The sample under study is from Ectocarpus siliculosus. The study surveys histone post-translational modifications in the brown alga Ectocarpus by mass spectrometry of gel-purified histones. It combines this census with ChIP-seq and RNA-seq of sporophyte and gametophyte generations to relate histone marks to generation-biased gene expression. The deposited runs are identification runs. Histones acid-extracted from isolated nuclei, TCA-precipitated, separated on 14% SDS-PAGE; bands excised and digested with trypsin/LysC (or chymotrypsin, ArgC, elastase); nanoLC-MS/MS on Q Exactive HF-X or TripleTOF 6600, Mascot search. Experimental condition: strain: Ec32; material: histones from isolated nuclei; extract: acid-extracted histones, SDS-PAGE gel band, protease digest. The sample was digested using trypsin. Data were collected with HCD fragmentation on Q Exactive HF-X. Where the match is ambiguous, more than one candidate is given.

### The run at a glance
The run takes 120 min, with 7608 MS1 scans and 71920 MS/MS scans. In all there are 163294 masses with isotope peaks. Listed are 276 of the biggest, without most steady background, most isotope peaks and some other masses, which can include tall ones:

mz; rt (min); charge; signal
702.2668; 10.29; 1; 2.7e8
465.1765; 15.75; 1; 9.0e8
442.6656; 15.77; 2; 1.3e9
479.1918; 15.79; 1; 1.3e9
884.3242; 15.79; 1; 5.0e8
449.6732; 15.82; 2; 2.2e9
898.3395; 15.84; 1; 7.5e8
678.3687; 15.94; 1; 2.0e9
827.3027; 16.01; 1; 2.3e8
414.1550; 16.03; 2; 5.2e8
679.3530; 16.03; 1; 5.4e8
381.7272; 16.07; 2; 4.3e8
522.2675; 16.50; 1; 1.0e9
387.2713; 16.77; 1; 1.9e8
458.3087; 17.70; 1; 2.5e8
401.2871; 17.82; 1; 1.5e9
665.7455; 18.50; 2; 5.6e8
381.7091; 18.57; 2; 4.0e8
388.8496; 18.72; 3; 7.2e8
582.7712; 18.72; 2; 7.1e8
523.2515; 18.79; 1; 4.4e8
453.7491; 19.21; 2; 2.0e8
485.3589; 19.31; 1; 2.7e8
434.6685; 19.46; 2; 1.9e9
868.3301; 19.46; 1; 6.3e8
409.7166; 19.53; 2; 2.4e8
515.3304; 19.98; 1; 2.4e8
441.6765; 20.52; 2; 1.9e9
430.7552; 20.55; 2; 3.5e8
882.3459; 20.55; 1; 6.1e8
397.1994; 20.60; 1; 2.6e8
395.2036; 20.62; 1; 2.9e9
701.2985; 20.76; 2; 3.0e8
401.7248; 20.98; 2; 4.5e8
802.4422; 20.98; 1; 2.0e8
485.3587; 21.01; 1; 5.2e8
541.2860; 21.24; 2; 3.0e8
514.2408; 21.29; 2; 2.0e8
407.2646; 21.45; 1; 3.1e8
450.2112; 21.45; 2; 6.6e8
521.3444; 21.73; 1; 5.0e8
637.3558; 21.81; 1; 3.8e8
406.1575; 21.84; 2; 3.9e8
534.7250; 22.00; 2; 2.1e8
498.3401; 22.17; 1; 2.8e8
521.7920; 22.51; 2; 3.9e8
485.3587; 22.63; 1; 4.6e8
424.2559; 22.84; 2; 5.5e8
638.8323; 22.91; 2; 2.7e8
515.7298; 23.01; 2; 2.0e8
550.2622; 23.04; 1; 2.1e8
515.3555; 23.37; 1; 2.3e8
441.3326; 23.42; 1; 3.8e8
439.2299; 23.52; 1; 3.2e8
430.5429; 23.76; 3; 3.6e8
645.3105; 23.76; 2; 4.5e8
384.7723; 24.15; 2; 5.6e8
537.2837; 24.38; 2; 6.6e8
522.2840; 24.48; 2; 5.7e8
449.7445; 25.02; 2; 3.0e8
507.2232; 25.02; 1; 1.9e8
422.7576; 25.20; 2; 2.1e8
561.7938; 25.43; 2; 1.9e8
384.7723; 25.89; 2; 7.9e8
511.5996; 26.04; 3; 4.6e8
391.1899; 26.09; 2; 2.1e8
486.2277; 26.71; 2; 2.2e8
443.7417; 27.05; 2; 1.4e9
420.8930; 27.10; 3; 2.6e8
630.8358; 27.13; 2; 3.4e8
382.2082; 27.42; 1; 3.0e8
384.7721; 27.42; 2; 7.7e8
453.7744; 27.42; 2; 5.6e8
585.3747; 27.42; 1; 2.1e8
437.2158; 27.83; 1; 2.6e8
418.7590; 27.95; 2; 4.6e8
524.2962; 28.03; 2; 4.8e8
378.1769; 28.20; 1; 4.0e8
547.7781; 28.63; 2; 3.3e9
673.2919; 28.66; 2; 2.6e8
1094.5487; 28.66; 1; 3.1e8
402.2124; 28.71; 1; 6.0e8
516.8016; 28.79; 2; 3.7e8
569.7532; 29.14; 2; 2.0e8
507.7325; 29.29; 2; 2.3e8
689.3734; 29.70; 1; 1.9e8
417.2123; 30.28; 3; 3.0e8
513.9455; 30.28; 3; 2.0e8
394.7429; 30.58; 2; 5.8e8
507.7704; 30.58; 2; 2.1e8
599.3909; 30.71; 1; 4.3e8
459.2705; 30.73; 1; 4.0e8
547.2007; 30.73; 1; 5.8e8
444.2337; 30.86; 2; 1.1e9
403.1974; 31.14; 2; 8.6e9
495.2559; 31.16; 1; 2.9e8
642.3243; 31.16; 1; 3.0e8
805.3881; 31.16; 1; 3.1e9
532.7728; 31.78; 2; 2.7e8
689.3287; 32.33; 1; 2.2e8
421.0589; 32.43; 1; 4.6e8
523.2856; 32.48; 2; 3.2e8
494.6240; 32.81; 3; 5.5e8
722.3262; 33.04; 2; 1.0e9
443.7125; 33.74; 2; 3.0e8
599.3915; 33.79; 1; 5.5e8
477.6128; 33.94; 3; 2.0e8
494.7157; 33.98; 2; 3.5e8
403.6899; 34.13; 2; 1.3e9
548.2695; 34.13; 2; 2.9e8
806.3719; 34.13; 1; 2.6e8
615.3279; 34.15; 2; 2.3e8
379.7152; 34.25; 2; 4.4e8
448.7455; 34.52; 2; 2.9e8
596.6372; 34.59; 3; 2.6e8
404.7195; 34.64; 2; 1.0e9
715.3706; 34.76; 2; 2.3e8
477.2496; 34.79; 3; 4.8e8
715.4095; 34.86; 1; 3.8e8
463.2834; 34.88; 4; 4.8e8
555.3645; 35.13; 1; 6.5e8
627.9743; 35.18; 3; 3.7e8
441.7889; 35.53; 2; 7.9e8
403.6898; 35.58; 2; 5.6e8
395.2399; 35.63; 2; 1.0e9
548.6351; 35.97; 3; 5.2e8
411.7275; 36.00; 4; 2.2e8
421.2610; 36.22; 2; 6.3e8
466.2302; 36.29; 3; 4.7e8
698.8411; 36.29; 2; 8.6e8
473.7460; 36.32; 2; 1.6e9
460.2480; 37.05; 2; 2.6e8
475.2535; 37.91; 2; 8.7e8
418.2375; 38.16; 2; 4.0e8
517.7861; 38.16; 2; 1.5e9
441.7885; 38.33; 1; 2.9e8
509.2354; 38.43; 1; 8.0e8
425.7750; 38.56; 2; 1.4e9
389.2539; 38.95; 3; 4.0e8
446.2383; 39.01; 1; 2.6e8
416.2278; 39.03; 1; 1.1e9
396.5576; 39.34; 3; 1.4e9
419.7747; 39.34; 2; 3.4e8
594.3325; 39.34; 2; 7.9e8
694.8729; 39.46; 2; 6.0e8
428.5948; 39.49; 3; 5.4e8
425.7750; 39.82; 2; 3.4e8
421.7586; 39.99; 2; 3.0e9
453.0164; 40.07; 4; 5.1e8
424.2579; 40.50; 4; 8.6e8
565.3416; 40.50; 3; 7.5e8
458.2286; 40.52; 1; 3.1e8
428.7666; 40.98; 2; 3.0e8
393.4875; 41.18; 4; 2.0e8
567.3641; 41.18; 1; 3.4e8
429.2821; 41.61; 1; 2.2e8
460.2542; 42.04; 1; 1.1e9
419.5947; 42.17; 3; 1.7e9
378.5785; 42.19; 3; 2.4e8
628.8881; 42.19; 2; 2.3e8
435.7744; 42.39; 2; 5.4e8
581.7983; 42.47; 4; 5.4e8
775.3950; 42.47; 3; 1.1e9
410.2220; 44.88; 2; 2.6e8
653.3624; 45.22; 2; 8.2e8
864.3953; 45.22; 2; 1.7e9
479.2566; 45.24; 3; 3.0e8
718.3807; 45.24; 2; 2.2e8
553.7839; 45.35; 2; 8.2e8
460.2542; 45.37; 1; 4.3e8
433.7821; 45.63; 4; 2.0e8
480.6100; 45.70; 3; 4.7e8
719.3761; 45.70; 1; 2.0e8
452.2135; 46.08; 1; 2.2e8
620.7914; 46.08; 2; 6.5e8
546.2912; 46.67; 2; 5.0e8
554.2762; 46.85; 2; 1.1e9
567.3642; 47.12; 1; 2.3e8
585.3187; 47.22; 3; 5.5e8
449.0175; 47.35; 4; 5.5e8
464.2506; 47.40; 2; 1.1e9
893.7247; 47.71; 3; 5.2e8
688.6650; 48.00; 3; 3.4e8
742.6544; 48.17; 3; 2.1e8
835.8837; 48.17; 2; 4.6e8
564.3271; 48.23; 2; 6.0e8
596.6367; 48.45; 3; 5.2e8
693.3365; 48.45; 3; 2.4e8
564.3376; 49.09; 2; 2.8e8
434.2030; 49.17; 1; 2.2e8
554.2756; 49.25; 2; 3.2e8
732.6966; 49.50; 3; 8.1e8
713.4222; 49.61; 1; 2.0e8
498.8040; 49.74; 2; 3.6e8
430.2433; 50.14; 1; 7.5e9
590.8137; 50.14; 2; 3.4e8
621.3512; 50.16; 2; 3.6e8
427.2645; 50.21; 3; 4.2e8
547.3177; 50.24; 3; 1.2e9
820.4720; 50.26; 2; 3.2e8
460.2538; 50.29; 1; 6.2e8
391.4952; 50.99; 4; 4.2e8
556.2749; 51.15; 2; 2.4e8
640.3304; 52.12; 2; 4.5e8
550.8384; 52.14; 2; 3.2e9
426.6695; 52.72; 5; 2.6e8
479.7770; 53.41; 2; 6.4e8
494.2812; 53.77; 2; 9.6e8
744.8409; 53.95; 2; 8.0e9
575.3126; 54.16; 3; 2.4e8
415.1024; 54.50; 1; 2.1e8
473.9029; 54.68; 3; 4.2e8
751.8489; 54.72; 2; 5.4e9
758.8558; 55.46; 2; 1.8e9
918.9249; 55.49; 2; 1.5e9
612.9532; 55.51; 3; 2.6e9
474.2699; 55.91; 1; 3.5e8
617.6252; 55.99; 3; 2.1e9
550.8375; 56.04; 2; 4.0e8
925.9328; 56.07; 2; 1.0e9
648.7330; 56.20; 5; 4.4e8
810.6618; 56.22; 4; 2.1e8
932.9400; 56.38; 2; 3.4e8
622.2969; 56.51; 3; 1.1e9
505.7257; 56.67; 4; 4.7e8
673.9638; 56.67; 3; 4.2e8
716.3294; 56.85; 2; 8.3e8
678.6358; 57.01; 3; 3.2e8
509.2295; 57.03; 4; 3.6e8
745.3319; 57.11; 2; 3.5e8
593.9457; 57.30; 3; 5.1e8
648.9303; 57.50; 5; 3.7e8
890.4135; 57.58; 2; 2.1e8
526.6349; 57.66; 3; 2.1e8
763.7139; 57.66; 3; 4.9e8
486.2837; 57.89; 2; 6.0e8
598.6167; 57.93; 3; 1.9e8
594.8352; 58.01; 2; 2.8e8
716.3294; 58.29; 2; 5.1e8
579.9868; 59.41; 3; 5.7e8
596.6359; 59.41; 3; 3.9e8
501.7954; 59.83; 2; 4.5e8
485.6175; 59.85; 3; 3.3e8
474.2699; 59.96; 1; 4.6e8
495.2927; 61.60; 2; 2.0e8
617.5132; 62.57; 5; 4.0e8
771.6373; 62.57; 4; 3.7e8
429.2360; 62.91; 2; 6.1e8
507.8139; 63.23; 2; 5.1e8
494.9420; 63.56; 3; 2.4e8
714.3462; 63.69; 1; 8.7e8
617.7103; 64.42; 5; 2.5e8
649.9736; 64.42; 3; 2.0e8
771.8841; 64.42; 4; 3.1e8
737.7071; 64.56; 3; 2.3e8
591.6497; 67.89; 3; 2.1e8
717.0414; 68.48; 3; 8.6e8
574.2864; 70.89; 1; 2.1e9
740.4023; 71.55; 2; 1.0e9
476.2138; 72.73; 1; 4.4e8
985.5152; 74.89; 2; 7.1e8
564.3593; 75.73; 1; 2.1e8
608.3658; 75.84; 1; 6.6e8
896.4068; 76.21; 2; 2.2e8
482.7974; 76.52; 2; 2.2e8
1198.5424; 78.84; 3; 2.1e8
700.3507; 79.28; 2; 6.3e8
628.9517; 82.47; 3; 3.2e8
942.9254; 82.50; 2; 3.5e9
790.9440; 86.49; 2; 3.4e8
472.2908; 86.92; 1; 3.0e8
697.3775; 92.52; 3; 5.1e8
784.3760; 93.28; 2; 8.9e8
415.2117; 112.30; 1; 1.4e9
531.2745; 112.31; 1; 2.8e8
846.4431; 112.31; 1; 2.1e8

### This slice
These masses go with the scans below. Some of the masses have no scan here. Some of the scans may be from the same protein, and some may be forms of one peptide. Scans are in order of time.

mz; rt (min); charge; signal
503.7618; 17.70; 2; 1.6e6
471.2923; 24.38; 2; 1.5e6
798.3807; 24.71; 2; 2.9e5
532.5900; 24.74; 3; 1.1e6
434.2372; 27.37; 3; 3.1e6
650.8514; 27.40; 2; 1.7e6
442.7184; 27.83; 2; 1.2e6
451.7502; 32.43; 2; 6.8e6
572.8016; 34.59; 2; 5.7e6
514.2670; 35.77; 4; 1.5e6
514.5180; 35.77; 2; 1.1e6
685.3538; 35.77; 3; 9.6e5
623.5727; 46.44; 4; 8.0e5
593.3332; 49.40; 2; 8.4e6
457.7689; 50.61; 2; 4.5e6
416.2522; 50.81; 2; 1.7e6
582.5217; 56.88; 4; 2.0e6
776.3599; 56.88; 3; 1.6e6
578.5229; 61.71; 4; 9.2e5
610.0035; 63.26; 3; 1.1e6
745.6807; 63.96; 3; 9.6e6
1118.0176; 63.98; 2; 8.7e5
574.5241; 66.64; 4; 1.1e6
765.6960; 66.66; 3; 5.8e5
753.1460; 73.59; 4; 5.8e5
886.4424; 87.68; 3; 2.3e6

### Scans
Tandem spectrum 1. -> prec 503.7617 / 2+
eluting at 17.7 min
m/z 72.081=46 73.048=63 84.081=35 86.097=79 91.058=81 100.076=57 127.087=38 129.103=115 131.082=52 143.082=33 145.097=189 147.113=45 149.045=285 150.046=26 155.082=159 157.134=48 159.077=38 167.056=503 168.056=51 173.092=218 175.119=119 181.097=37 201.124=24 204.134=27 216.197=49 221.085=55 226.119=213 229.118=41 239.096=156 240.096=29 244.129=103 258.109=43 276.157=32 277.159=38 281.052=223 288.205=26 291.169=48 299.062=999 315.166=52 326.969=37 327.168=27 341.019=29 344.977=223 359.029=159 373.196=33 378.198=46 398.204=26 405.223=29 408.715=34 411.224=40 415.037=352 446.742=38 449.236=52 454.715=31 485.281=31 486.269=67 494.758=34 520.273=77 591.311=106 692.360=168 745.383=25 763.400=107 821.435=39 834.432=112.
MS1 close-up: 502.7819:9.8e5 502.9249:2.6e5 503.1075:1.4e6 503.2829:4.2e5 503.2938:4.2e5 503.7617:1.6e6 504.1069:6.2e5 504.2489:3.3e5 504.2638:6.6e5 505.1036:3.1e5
Explained peaks: y1 +K = 147.113, y2 +G = 204.134, y3 +S = 291.169, y4 +S = 378.198, y5 +A = 449.236, y6 +A = 520.273, y7 +A = 591.311, y8 +T = 692.360, y9 +A = 763.400, y10 +A = 834.432, b2 +AT = 173.092, b3 +A = 244.129, b4 +A = 315.166, y1-H2O = 129.103, y9-H2O = 745.383, y9-H2O^2 = 373.196, y10-H2O^2 = 408.715, b2-H2O = 155.082, b3-H2O = 226.119, b5-H2O = 398.204, a2 = 145.097, precursor-H2O^2 = 494.758, K-NH3 immonium = 84.081
Ranking:
- ATAATAAASSGK - 99%

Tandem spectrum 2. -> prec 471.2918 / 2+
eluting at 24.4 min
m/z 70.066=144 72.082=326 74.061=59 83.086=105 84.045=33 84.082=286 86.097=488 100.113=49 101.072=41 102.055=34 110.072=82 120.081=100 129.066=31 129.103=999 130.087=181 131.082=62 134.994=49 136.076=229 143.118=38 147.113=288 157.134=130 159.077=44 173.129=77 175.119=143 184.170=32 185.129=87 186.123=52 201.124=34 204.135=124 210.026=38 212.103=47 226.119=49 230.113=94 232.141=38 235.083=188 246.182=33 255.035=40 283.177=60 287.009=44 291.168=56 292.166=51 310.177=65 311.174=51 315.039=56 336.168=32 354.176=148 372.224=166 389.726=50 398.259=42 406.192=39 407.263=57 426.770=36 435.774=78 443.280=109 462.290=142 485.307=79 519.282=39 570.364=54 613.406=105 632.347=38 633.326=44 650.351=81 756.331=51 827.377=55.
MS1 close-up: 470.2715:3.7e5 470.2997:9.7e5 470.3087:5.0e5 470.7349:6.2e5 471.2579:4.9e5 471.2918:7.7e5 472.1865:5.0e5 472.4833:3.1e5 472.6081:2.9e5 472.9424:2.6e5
Explained peaks: y1 +K = 147.113, y2 +G = 204.135, y4 +PA = 372.224, y5 +L = 485.307, y6 +K = 613.406, y8^2 +TV = 407.263, y9^2 +G = 435.774, b2 +AG = 129.066, b3 +T = 230.113, b6 +VKL = 570.364, y1-H2O = 129.103, y1-NH3 = 130.087, y2-H2O = 186.123, y8-H2O^2 = 398.259, y9-H2O^2 = 426.770, b3-H2O = 212.103, b4-H2O = 311.174, b9-NH3^2 = 389.726, a2 = 101.072, precursor-H2O^2 = 462.290, internal PAG = 226.119, P immonium = 70.066, V immonium = 72.082, T immonium = 74.061, K-NH3 immonium = 84.082, L/I immonium = 86.097
Ranking:
- AGTVKLPAGK - 99%

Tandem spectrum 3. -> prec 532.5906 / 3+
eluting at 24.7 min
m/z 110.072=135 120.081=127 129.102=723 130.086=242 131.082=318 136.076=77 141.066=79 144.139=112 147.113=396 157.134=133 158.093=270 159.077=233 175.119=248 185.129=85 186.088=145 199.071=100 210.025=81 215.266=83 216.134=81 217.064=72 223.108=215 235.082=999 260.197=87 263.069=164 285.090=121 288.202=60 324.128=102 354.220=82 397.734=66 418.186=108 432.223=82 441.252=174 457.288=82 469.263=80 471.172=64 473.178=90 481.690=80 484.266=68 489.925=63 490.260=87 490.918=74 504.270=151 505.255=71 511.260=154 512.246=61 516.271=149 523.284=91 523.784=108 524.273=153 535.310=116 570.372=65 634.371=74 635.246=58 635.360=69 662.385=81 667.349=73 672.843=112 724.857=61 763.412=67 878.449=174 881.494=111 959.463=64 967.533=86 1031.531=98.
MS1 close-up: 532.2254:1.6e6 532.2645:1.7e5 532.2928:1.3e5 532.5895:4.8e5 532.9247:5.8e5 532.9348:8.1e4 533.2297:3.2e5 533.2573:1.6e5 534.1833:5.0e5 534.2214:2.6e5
Explained peaks: y1 +K = 147.113, y2 +L = 260.197, y7^2 = 432.223, y9 +PA = 1031.531, y9^2 = 516.271, y12^2 +SSK = 667.349, y13^2 +D = 724.857, b2 +M[Oxidation]D = 263.069, y1-H2O = 129.102, y1-NH3 = 130.086, y6-CH4SO = 662.385, y9-CH4SO = 967.533, b2-CH4SO = 199.071, H immonium = 110.072, F immonium = 120.081
Ranking:
- M[Oxidation]DSSKPAHM[Oxidation]TAFLK - 90%

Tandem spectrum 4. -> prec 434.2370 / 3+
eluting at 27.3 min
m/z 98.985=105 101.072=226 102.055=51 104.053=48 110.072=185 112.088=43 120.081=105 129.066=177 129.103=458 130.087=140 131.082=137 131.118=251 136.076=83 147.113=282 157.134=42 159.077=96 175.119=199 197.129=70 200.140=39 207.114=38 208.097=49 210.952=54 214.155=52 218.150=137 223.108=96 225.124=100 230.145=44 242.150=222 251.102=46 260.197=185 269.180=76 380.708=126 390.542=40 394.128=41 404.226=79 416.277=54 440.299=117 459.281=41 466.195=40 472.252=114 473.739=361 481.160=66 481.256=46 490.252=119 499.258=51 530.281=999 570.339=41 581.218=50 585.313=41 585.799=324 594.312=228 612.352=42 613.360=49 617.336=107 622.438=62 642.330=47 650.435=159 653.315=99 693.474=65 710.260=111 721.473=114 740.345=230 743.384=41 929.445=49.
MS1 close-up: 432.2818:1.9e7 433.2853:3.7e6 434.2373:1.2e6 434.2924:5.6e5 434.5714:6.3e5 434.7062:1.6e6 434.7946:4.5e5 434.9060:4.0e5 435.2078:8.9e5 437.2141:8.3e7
Explained peaks: y1 +R = 175.119, y3 +QR = 459.281, y3^2 = 230.145, y6^2 +TAE = 380.708, y8^2 +GE = 473.739, y9^2 +L = 530.281, y10^2 +Q = 594.312, b2 +LQ = 242.150, y5-NH3 = 642.330, y6-NH3 = 743.384, y8-NH3 = 929.445, y10-NH3^2 = 585.799, b2-NH3 = 225.124, a2 = 214.155, Q immonium = 101.072, E immonium = 102.055, R-NH3 immonium = 112.088
Ranking:
- LQLGETAEQRR - 99%

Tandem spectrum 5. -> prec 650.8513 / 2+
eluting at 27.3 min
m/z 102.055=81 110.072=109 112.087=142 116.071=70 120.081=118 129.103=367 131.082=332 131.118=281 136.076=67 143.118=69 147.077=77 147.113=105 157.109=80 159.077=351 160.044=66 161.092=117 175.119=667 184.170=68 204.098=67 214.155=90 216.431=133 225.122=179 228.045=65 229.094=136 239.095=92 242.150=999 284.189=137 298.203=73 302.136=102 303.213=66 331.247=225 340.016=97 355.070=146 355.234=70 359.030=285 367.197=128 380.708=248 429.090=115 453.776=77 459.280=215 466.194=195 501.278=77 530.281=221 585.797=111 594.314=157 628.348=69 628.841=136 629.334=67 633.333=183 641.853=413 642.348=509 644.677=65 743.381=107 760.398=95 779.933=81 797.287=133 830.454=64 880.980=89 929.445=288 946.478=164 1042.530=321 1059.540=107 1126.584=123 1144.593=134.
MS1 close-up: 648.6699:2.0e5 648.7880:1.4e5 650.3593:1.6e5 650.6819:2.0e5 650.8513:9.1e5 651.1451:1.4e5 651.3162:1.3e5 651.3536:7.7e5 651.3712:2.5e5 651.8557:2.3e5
Same neutral mass as scan 4, in a different charge state and at about the same time. The peaks in common include scan 4's b2, y1, y3, y6^2, y9^2 and y10^2.
Explained peaks: y1 +R = 175.119, y3 +QR = 459.280, y6 +TAE = 760.398, y6^2 = 380.708, y8 +GE = 946.478, y9^2 +L = 530.281, y10^2 +Q = 594.314, b2 +LQ = 242.150, b3 +L = 355.234, b6 +GET = 642.348, b10 = 1126.584, y1-H2O = 157.109, y6-NH3 = 743.381, y8-NH3 = 929.445, y9-NH3 = 1042.530, y10-NH3^2 = 585.797, b2-NH3 = 225.122, a2 = 214.155, precursor-H2O^2 = 641.853, internal ETA = 302.136, E immonium = 102.055, R-NH3 immonium = 112.087
Ranking:
- LQLGETAEQRR - 99%

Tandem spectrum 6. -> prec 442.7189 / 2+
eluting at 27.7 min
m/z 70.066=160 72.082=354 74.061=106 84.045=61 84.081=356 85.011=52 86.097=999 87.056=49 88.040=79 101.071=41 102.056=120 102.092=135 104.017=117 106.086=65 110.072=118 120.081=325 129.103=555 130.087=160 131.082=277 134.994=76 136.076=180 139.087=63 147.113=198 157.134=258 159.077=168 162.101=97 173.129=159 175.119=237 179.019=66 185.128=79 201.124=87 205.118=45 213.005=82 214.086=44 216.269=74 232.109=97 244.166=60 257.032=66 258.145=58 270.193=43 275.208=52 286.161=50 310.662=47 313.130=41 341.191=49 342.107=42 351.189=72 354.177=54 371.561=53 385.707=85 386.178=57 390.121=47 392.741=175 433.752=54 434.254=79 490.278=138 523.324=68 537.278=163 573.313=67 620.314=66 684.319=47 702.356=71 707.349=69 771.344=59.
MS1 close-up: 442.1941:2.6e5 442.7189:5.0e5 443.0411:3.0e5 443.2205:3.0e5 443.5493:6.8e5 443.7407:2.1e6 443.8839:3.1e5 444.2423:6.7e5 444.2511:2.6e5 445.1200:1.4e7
Explained peaks: y1 +R = 175.119, y4 +NTF = 537.278, y5 +M[Oxidation] = 684.319, y6 +S = 771.344, y6^2 = 386.178, b2 +LS = 201.124, y5-CH4SO = 620.314, y6-CH4SO = 707.349, y6-CH4SO^2 = 354.177, a2 = 173.129, T immonium = 74.061, L/I immonium = 86.097, N immonium = 87.056, F immonium = 120.081
Ranking:
- LSM[Oxidation]NTFR - 95%

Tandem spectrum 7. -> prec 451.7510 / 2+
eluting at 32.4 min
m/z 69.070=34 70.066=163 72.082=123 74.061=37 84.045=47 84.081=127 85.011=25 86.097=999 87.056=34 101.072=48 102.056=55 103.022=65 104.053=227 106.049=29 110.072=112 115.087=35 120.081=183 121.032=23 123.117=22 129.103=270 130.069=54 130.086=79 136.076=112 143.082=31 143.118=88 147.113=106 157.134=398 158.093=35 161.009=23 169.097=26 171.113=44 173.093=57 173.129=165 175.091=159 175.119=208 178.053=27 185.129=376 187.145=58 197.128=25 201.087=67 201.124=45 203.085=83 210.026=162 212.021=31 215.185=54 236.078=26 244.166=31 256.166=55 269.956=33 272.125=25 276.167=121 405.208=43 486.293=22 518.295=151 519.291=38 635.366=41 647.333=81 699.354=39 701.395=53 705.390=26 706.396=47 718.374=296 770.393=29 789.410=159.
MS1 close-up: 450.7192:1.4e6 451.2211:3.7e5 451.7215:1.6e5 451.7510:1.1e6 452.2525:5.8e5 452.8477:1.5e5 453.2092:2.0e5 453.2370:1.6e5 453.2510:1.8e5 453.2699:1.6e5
Explained peaks: y1 +R = 175.119, y2 +T = 276.167, y3 +E = 405.208, y4 +L = 518.295, y5 +E = 647.333, y6 +A = 718.374, y7 +A = 789.410, b2 +IA = 185.129, b3 +A = 256.166, y1-NH3 = 158.093, a2 = 157.134, internal AA-CO = 115.087, internal AA = 143.082, internal AE-CO = 173.093, internal AE = 201.087, internal AAE = 272.125, T immonium = 74.061, E-H2O immonium = 84.045, L/I immonium = 86.097, E immonium = 102.056
Ranking:
- IAAELETR - 98%

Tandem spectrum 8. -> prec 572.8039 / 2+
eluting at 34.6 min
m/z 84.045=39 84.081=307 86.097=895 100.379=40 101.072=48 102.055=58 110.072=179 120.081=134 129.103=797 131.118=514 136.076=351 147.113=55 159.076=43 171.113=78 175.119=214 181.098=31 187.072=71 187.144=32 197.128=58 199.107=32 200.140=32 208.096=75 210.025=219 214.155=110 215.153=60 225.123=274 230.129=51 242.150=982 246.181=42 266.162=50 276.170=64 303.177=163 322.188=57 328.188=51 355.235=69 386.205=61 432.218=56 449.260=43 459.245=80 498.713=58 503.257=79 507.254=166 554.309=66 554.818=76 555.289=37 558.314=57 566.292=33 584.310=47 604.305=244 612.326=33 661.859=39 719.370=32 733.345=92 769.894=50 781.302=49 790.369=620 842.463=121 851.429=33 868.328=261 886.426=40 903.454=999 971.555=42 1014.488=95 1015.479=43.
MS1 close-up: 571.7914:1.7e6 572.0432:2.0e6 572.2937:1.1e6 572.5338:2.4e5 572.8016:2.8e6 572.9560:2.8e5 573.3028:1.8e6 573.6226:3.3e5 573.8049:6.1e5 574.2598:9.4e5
Compared with scan 5, the neutral mass is about 156.09 Da lighter. The peaks in common include scan 5's b2, b3 and y1. Shifted by that mass: scan 5's y3 to 303.177 (y2 here), y6 to 604.305 (y5 here), y8 to 790.369 (y7 here).
Explained peaks: y1 +R = 175.119, y2 +Q = 303.177, y3 +E = 432.218, y4 +A = 503.257, y5 +T = 604.305, y6 +E = 733.345, y7 +G = 790.369, y8 +L = 903.454, b2 +LQ = 242.150, b3 +L = 355.235, y8-NH3 = 886.426, y9-NH3 = 1014.488, y9-H2O^2 = 507.254, b2-NH3 = 225.123, a2 = 214.155, internal GE-CO = 159.076, internal LG = 171.113, internal GE = 187.072, E-H2O immonium = 84.045, L/I immonium = 86.097, Q immonium = 101.072, E immonium = 102.055
Ranking:
- LQLGETAEQR - 98%
Probably mixed in: KAGEPTYTDVDHKGGGIVHFR (4+, m/z 571.79): b2 = 200.140, y2 = 322.188, b4 = 386.205, y3 = 459.245, y4 = 558.314, y8 = 842.463

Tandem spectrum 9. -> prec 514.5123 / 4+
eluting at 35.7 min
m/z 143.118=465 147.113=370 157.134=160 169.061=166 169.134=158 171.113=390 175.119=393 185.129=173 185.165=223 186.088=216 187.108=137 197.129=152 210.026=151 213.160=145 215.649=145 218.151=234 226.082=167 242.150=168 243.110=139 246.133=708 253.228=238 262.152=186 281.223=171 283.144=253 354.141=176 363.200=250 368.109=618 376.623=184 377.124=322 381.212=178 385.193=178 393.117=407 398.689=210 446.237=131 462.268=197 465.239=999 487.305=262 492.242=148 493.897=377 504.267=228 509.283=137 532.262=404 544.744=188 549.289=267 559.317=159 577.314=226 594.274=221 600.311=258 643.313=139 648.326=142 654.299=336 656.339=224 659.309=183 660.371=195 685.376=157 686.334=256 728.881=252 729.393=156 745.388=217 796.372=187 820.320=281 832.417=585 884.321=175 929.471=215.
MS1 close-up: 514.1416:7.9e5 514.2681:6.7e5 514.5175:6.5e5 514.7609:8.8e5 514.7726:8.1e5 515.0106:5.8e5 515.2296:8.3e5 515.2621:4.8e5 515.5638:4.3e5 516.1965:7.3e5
Explained peaks: y1 +K = 147.113, b2 +GQ = 186.088, b3 +G = 243.110, b2-NH3 = 169.061, b3-NH3 = 226.082, b5-NH3 = 354.141
Ranking:
- GQGAGGGLSGLALKN[Deamidated]M[Oxidation]QDHVK - 15%
- GQ[Deamidated]GAGGGLSGLALKNM[Oxidation]QDHVK - 15%
- GQGAGGGLSGLALKNM[Oxidation]QDHVK via the M+1 peak - 15%
- other - 55%
Either deamidation, or the instrument picked a heavier isotope.

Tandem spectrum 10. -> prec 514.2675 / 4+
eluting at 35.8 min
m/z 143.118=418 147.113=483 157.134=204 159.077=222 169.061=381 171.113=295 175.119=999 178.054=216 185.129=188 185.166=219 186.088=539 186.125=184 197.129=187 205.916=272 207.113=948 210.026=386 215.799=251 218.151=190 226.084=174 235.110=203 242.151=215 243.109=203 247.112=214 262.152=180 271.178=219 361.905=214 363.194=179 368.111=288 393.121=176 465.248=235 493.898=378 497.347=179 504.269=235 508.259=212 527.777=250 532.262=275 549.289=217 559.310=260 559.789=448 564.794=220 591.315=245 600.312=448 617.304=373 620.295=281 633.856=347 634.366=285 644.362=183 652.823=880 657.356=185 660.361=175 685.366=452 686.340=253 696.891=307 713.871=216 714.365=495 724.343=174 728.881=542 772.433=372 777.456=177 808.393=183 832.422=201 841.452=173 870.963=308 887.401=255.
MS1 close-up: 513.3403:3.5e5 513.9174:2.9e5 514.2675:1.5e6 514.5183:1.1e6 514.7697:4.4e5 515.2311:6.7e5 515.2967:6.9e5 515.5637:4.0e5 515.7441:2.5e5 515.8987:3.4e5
Explained peaks: y1 +K = 147.113, y7 = 887.401, y8^2 +K = 508.259, y9^2 +L = 564.794, y10^2 +A = 600.312, y12^2 +GL = 685.366, y13^2 +S = 728.881, y17^2 = 870.963, b2 +GQ = 186.088, b3 +G = 243.109, y10-H2O^2 = 591.315, b2-NH3 = 169.061, b3-NH3 = 226.084, b10-H2O = 724.343, internal GLA = 242.151
Ranking:
- GQGAGGGLSGLALKNM[Oxidation]QDHVK - 99%

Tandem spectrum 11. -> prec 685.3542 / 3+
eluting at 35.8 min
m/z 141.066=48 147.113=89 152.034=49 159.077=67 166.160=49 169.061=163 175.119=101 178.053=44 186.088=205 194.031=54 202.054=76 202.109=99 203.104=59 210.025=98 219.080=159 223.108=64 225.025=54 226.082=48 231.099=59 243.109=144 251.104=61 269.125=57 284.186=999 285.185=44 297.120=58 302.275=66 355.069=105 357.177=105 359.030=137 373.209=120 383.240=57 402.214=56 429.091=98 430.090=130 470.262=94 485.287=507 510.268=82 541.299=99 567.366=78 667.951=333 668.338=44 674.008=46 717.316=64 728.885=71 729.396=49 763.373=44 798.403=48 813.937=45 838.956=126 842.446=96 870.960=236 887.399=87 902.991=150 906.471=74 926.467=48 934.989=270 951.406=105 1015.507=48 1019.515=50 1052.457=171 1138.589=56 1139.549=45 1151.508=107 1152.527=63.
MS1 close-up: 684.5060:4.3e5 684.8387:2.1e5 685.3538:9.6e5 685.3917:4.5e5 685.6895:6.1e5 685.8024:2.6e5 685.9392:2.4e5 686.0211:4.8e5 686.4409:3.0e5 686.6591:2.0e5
The same neutral mass as scan 10, at another charge and at about the same time. The peaks in common include scan 10's b2, b3, y1, y7, y13^2 and y17^2.
Explained peaks: y1 +K = 147.113, y3 +HV = 383.240, y7 = 887.399, y8 +K = 1015.507, y13^2 = 728.885, y15^2 +GL = 813.937, y16^2 +G = 842.446, y17^2 +G = 870.960, y18^2 +A = 906.471, y19^2 +G = 934.989, b2 +GQ = 186.088, b3 +G = 243.109, b12 = 926.467, y17-CH4SO^2 = 838.956, y19-CH4SO^2 = 902.991, b2-NH3 = 169.061, b3-NH3 = 226.082, b4-NH3 = 297.120
Ranking:
- GQGAGGGLSGLALKNM[Oxidation]QDHVK - 99%

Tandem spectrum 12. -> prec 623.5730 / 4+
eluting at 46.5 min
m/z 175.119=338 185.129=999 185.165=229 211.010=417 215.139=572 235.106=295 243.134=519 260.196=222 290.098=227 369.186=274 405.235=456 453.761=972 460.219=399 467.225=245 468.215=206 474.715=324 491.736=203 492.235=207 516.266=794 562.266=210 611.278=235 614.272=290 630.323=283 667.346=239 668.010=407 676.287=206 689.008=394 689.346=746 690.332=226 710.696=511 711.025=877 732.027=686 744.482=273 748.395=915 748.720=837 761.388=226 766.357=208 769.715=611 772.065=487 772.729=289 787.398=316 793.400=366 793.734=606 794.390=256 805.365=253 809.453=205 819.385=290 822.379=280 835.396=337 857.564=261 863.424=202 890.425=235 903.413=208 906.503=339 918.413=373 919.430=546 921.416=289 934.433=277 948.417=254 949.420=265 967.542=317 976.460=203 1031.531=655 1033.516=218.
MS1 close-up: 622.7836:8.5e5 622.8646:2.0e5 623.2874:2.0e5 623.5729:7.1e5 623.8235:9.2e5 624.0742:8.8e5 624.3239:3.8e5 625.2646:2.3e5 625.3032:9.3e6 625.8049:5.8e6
Relative to scan 3, this peptide measures about 895.51 Da heavier. The peaks in common include that scan's y2, y9, y9^2 and y12^2.
Explained peaks: y2 +LK = 260.196, y9 = 1031.531, y9^2 = 516.266, y12^2 +SSK = 667.346, y17^2 = 976.460, y18^3 +L = 689.008, y19^3 +E = 732.027, y20^3 +I = 769.715, y21^3 +A = 793.400, b2 +LA = 185.129, internal DSS = 290.098, y18^3 M+1 = 689.346, y21^3 M+1 = 793.734
Ranking:
- LAIELAERM[Oxidation]DSSKPAHM[Oxidation]TAFLK - 90%

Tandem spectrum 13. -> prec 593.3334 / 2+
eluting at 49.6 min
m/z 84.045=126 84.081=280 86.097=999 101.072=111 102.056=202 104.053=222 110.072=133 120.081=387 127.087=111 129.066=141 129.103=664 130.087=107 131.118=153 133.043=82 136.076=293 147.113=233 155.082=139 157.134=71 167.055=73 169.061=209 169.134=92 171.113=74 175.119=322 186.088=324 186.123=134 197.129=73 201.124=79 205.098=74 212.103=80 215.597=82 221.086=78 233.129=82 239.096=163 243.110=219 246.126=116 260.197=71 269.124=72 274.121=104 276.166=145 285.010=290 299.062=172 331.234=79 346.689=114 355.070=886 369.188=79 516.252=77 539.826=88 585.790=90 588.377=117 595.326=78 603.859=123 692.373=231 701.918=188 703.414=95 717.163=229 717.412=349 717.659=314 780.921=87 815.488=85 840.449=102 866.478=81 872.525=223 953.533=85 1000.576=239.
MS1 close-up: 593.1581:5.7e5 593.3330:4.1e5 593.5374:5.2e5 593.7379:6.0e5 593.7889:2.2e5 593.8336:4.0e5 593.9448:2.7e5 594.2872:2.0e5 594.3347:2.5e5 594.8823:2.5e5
Relative to scan 11, this peptide measures about 868.39 Da lighter. Recurring here: that scan's b2, b3 and y1.
Explained peaks: y1 +K = 147.113, y2 +L = 260.197, y3 +A = 331.234, y6 +SGL = 588.377, y9 +GGL = 815.488, y10 +G = 872.525, y12 +GA = 1000.576, b2 +GQ = 186.088, b3 +G = 243.110, y1-H2O = 129.103, y1-NH3 = 130.087, b2-NH3 = 169.061, Q-NH3 immonium = 84.045, K-NH3 immonium = 84.081, L/I immonium = 86.097, Q immonium = 101.072
Ranking:
- GQGAGGGLSGLALK - 99%

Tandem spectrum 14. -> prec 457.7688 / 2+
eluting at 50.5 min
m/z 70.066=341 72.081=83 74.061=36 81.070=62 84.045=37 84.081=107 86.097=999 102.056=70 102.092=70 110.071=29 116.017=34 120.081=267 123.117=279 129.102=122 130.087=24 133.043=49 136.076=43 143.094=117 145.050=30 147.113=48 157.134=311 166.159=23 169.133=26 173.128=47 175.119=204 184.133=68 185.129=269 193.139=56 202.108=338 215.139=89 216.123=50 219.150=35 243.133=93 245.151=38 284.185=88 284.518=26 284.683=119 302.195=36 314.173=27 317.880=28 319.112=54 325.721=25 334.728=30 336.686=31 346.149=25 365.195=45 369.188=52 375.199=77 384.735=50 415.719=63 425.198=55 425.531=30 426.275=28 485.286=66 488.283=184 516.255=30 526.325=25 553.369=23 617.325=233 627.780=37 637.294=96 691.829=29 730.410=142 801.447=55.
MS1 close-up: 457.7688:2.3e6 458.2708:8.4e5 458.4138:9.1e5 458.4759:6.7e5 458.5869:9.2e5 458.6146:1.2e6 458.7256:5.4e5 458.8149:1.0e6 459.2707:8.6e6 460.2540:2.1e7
Explained peaks: y1 +R = 175.119, y3 +AE = 375.199, y4 +L = 488.283, y5 +E = 617.325, y6 +I = 730.410, y7 +A = 801.447, b2 +LA = 185.129, a2 = 157.134, internal AIE = 314.173, E-H2O immonium = 84.045, L/I immonium = 86.097, E immonium = 102.056
Ranking:
- LAIELAER - 99%

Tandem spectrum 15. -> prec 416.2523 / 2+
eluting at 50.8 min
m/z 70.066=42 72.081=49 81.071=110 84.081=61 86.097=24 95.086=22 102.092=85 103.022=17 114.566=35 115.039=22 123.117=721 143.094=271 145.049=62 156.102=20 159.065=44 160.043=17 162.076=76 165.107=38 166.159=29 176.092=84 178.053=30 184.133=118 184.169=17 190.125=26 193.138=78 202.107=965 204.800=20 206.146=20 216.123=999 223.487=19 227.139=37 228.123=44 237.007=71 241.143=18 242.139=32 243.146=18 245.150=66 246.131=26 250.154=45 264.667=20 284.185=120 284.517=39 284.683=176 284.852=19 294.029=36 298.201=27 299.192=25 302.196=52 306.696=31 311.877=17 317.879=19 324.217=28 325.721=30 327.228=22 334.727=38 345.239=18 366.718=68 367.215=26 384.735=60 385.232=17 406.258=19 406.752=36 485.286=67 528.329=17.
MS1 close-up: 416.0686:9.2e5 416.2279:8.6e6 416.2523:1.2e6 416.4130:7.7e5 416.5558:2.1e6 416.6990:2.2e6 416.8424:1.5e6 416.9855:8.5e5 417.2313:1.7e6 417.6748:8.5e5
Explained peaks: y6^2 = 366.718, P immonium = 70.066, V immonium = 72.081, K-NH3 immonium = 84.081, L/I immonium = 86.097
Ranking:
- VPFEVIK - 60%
- other - 40%

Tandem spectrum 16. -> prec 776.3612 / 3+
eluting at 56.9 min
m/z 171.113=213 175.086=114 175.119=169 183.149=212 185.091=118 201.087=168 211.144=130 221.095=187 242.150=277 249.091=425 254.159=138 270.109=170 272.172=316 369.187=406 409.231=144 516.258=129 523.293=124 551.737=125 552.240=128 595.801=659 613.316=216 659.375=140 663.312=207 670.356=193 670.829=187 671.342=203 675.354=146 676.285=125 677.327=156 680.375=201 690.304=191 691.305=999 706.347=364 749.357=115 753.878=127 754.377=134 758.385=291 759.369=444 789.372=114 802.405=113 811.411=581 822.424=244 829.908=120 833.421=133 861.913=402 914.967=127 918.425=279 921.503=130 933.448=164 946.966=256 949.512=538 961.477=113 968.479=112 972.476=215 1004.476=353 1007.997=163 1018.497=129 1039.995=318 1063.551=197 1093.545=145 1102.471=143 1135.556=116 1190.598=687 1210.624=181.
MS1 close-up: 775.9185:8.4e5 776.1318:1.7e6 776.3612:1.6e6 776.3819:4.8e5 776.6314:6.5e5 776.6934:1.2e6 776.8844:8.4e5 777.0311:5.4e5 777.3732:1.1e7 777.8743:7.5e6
Explained peaks: y12^2 = 753.878, y14^2 +TD = 861.913, y16^2 +GL = 946.966, y17^2 +D = 1004.476, y18^2 +A = 1039.995, b2 +M[Oxidation]T = 249.091, y5-NH3 = 677.327, y14-CH4SO^2 = 829.908, y16-CH4SO^2 = 914.967, y17-CH4SO^2 = 972.476, y18-CH4SO^2 = 1007.997, b2-CH4SO = 185.091, a2 = 221.095, y12^2 M+1 = 754.377
Ranking:
- M[Oxidation]TADGLTDLVNHTTM[Oxidation]FRDEK - 90%

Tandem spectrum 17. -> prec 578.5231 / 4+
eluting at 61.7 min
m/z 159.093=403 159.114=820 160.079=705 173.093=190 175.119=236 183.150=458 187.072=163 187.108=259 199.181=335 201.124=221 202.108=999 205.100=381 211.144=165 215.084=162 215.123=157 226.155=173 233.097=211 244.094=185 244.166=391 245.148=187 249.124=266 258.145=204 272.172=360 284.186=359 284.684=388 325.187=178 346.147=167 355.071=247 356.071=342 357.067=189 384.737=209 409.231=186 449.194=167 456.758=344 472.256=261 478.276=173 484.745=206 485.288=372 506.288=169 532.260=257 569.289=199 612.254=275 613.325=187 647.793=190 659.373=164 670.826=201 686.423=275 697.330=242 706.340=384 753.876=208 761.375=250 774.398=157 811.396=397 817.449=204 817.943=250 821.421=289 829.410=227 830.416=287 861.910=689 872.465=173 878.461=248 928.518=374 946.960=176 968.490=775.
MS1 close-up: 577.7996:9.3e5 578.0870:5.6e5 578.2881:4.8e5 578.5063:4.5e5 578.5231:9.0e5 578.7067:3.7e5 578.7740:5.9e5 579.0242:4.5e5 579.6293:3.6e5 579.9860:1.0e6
Relative to scan 16, this peptide measures about 16.00 Da lighter. The peaks in common include that scan's y12^2, y14^2 and y16^2. Moved by the same mass: that scan's b2 to 233.097.
Explained peaks: y10^2 = 647.793, y11^2 +V = 697.330, y12^2 +L = 753.876, y13^2 +D = 811.396, y14^2 +T = 861.910, y16^2 +GL = 946.960, b2 +MT = 233.097, y2-H2O = 258.145, b2-H2O = 215.084, a2 = 205.100
Ranking:
- MTADGLTDLVNHTTM[Oxidation]FRDEK - 90%

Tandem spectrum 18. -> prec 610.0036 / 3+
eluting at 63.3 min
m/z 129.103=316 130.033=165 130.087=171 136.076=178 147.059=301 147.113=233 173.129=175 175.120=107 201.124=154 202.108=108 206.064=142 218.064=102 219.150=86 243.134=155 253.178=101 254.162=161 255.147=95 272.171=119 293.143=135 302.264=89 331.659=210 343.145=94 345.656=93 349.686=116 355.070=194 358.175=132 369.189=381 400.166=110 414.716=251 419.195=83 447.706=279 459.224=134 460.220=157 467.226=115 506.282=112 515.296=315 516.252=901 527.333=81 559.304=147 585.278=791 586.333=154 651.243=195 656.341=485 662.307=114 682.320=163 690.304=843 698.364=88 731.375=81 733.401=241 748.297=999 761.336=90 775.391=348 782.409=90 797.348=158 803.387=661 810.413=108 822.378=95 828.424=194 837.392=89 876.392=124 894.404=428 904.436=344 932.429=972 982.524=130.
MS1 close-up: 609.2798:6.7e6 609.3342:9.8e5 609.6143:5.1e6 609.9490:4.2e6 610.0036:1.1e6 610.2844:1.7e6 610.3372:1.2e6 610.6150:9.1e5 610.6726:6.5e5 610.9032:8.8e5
Explained peaks: y1 +R = 175.120, y2 +P = 272.171, y5 +GSV = 515.296, y6 +A = 586.333, y7 +F = 733.401, b2 +SI = 201.124, b10 = 982.524, y2-H2O = 254.162, y2-NH3 = 255.147, a2 = 173.129
Ranking:
- SILKEEGPGALFAGSVPR - 90%

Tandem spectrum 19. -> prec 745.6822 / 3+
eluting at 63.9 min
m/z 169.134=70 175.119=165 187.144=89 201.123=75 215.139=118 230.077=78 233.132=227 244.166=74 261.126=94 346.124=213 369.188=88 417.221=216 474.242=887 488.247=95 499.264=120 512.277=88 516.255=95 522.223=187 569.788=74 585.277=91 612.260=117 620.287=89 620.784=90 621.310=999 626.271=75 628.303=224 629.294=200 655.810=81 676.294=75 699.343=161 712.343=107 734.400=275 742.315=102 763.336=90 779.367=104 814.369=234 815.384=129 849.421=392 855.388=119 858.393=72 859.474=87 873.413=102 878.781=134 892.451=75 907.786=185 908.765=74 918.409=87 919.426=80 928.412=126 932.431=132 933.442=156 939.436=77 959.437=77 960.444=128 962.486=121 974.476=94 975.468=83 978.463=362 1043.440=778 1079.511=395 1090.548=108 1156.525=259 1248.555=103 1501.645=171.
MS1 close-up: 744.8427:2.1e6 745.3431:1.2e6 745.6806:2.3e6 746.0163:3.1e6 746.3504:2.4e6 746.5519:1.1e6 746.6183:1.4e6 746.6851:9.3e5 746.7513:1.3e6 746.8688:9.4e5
Explained peaks: y1 +R = 175.119, y5 = 417.221, y6 +G = 474.242, y7 +F = 621.310, y8 +L = 734.400, y9 +D = 849.421, y10 +E = 978.463, y11 +T = 1079.511, b4 = 499.264, b5 +E = 628.303, b6 +A = 699.343, b7 +D = 814.369, b8 +N = 928.412, b9 +D = 1043.440, b9^2 = 522.223, b10 +L = 1156.525, b11^2 +T = 629.294, b13 +ED = 1501.645, b11-H2O^2 = 620.287, b13-H2O^2 = 742.315, internal LT-CO = 187.144, internal LT = 215.139, internal DN = 230.077, internal TED = 346.124, b11-H2O^2 M+1 = 620.784
Ranking:
- NRVEEADNDLTEDLFGGGGAR - 99%

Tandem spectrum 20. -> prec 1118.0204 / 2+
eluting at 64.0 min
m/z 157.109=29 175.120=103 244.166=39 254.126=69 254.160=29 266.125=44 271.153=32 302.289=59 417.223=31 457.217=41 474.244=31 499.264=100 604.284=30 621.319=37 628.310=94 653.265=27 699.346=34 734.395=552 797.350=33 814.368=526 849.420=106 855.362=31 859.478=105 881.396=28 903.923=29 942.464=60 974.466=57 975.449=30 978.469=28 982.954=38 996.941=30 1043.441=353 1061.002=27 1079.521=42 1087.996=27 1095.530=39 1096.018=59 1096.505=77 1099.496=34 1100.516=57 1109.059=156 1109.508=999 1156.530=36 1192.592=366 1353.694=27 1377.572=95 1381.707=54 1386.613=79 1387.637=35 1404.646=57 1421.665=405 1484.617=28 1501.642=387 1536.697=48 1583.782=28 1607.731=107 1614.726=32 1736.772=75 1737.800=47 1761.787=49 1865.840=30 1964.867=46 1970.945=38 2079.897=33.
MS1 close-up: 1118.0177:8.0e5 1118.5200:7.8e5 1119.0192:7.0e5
Same neutral mass as scan 19, in a different charge state and at about the same time. Recurring here: that scan's y1, y5, y6, y7, y8, y9, y10 and y11.
Explained peaks: y1 +R = 175.120, y5 = 417.223, y6 +G = 474.244, y7 +F = 621.319, y8 +L = 734.395, y9 +D = 849.420, y10 +E = 978.469, y11 +T = 1079.521, y12 +L = 1192.592, y14 +ND = 1421.665, y15 +D = 1536.697, y16 +A = 1607.731, y17 +E = 1736.772, y18 +E = 1865.840, y19 +V = 1964.867, y19^2 = 982.954, y20^2 +R = 1061.002, b2 +NR = 271.153, b4 +VE = 499.264, b5 +E = 628.310, b6 +A = 699.346, b7 +D = 814.368, b9 +ND = 1043.441, b10 +L = 1156.530, b12 +TE = 1386.613, b13 +D = 1501.642, b14 +L = 1614.726, b15 +F = 1761.787, b15^2 = 881.396, y1-H2O = 157.109, y6-NH3 = 457.217, y7-NH3 = 604.284, y14-NH3 = 1404.646, b2-NH3 = 254.126, b7-NH3 = 797.350, b13-NH3 = 1484.617, precursor-NH3^2 = 1109.508
Ranking:
- NRVEEADNDLTEDLFGGGGAR - 99%

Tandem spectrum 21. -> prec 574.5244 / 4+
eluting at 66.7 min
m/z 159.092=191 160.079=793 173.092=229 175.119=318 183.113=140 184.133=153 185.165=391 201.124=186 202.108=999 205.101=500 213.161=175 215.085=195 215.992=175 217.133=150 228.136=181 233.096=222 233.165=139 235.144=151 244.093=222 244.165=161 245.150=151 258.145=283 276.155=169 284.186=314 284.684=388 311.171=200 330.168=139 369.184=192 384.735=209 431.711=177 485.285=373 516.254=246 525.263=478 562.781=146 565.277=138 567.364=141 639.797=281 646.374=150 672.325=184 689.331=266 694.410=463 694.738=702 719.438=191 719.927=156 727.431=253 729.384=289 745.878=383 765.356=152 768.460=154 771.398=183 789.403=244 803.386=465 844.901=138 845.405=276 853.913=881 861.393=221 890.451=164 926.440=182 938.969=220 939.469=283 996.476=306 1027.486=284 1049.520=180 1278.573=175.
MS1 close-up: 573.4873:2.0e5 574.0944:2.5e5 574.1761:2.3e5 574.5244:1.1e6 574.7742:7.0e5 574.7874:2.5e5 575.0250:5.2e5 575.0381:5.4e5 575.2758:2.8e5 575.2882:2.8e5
Compared with scan 17, the neutral mass is about 15.99 Da lighter. Recurring here: that scan's b2. Shifted by that mass, divided by the ion's charge: scan 17's y10^2 to 639.797, y11^2 to 689.331, y12^2 to 745.878, y13^2 to 803.386, y14^2 to 853.913.
Explained peaks: y2 +EK = 276.155, y7 = 926.440, y8 +T = 1027.486, y10^2 +NH = 639.797, y11^2 +V = 689.331, y12^2 +L = 745.878, y13^2 +D = 803.386, y14^2 +T = 853.913, y16^2 +GL = 938.969, y17^2 +D = 996.476, b2 +MT = 233.096, y2-H2O = 258.145, y14-H2O^2 = 844.901, y14-NH3^2 = 845.405, b2-H2O = 215.085, a2 = 205.101, internal ADG = 244.093, internal LTD = 330.168, y16^2 M+1 = 939.469
Ranking:
- MTADGLTDLVNHTTMFRDEK - 99%

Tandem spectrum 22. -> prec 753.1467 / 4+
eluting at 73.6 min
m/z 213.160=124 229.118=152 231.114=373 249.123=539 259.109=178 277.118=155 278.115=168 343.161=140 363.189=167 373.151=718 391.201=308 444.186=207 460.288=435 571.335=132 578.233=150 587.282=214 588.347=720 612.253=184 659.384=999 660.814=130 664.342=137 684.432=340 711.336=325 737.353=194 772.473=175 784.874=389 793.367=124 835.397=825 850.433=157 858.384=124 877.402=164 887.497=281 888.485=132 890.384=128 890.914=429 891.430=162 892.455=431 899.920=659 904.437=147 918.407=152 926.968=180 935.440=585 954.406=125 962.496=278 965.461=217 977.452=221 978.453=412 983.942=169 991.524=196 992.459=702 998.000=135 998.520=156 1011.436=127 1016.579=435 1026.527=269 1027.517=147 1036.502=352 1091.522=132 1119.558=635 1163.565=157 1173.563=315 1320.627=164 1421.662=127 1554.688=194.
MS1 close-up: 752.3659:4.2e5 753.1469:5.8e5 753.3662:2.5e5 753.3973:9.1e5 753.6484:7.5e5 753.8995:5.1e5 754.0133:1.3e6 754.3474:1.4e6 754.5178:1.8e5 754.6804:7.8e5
Explained peaks: y4 = 460.288, y5 +Q = 588.347, y6 +A = 659.384, y7 +L = 772.473, y8 +D = 887.497, y24^2 = 1163.565, b2 +VL = 213.160, b6 = 684.432, b18^2 = 926.968, b19^2 +A = 962.496, b20^2 +A = 998.000, b21^2 +G = 1026.527, b23^2 +AD = 1119.558, y10-NH3 = 998.520
Ranking:
- VLTEKLPEDYASVAHAGAAAGADLAQSVVR - 90%
Probably mixed in: EFNAETFTFHADIC[Carbamidomethyl]TLSEK (3+, m/z 754.01): b2 = 277.118, y3 = 363.189, y6 = 737.353, y7 = 850.433, y8 = 965.461, y9 = 1036.502, y10 = 1173.563, y11 = 1320.627

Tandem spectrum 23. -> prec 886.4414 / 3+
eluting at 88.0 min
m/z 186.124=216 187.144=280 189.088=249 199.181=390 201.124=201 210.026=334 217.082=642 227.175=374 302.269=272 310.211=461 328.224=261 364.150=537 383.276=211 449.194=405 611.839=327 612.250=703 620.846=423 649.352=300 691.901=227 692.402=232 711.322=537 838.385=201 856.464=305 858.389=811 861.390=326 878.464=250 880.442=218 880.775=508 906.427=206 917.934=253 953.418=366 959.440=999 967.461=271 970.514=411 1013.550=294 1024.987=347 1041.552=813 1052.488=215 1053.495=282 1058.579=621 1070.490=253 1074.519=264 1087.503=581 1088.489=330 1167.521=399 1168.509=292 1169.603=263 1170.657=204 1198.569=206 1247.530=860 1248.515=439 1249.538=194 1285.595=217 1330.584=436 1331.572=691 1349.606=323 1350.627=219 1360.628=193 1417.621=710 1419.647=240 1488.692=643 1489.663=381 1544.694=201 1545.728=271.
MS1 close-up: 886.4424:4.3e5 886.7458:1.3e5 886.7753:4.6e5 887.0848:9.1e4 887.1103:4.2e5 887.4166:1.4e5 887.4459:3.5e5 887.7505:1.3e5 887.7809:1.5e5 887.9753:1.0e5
Explained peaks: no assignments
Ranking: none found

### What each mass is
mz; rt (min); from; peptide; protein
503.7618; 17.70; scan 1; ATAATAAASSGK; Mitochondrial phosphate carrier protein (D8LBM7)
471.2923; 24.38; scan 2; AGTVKLPAGK; Mitochondrial phosphate carrier protein (D8LBM7)
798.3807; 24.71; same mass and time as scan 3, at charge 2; M[Oxidation]DSSKPAHM[Oxidation]TAFLK; Eukaryotic translation initiation factor 3 30 kDa subunit (D7G0I5)
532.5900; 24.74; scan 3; M[Oxidation]DSSKPAHM[Oxidation]TAFLK; Eukaryotic translation initiation factor 3 30 kDa subunit (D7G0I5)
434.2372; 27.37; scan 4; LQLGETAEQRR; Eukaryotic translation initiation factor 3 30 kDa subunit (D7G0I5)
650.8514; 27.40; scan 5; LQLGETAEQRR; Eukaryotic translation initiation factor 3 30 kDa subunit (D7G0I5)
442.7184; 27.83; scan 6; LSM[Oxidation]NTFR; Mitochondrial phosphate carrier protein (D8LBM7)
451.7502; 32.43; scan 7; IAAELETR; Eukaryotic translation initiation factor 3 30 kDa subunit (D7G0I5)
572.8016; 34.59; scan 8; LQLGETAEQR; Eukaryotic translation initiation factor 3 30 kDa subunit (D7G0I5)
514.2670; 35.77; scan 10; GQGAGGGLSGLALKNM[Oxidation]QDHVK; Eukaryotic translation initiation factor 3 30 kDa subunit (D7G0I5)
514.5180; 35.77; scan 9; GQGAGGGLSGLALKN[Deamidated]M[Oxidation]QDHVK (only a guess); Eukaryotic translation initiation factor 3 30 kDa subunit (D7G0I5), if the peptide is right
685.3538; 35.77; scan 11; GQGAGGGLSGLALKNM[Oxidation]QDHVK; Eukaryotic translation initiation factor 3 30 kDa subunit (D7G0I5)
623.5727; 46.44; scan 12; LAIELAERM[Oxidation]DSSKPAHM[Oxidation]TAFLK; Eukaryotic translation initiation factor 3 30 kDa subunit (D7G0I5)
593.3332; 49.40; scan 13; GQGAGGGLSGLALK; Eukaryotic translation initiation factor 3 30 kDa subunit (D7G0I5)
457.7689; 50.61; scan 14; LAIELAER; Eukaryotic translation initiation factor 3 30 kDa subunit (D7G0I5)
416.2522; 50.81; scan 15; VPFEVIK (uncertain); Mitochondrial phosphate carrier protein (D8LBM7), if the peptide is right
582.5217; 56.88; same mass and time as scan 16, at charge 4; M[Oxidation]TADGLTDLVNHTTM[Oxidation]FRDEK; Eukaryotic translation initiation factor 3 30 kDa subunit (D7G0I5)
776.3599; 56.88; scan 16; M[Oxidation]TADGLTDLVNHTTM[Oxidation]FRDEK; Eukaryotic translation initiation factor 3 30 kDa subunit (D7G0I5)
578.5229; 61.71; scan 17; MTADGLTDLVNHTTM[Oxidation]FRDEK; Eukaryotic translation initiation factor 3 30 kDa subunit (D7G0I5)
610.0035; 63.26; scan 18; SILKEEGPGALFAGSVPR; Mitochondrial phosphate carrier protein (D8LBM7)
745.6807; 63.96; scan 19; NRVEEADNDLTEDLFGGGGAR; Eukaryotic translation initiation factor 3 30 kDa subunit (D7G0I5)
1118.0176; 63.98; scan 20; NRVEEADNDLTEDLFGGGGAR; Eukaryotic translation initiation factor 3 30 kDa subunit (D7G0I5)
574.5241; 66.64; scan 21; MTADGLTDLVNHTTMFRDEK; Eukaryotic translation initiation factor 3 30 kDa subunit (D7G0I5)
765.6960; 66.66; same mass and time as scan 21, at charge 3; MTADGLTDLVNHTTMFRDEK; Eukaryotic translation initiation factor 3 30 kDa subunit (D7G0I5)
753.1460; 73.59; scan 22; VLTEKLPEDYASVAHAGAAAGADLAQSVVR; Mitochondrial phosphate carrier protein (D8LBM7)
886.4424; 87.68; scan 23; unassigned; -

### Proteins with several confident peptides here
- Scans 1, 2, 6, 18 and 22: 5 peptides of Mitochondrial phosphate carrier protein (Esi_0000_0547, D8LBM7). These scans cover residues 24-33, 91-97, 127-156, 274-291 and 321-332 of its 334 residues. Scan 15 may belong here too.
- Scans 3, 4, 5, 7, 8, 10, 11, 12, 13, 14, 16, 17, 19, 20 and 21: 10 peptides of Eukaryotic translation initiation factor 3 30 kDa subunit (Esi_0403_0019, D7G0I5). These scans cover residues 62-80, 85-148 and 158-177 of its 240 residues. Scan 9 may belong here too.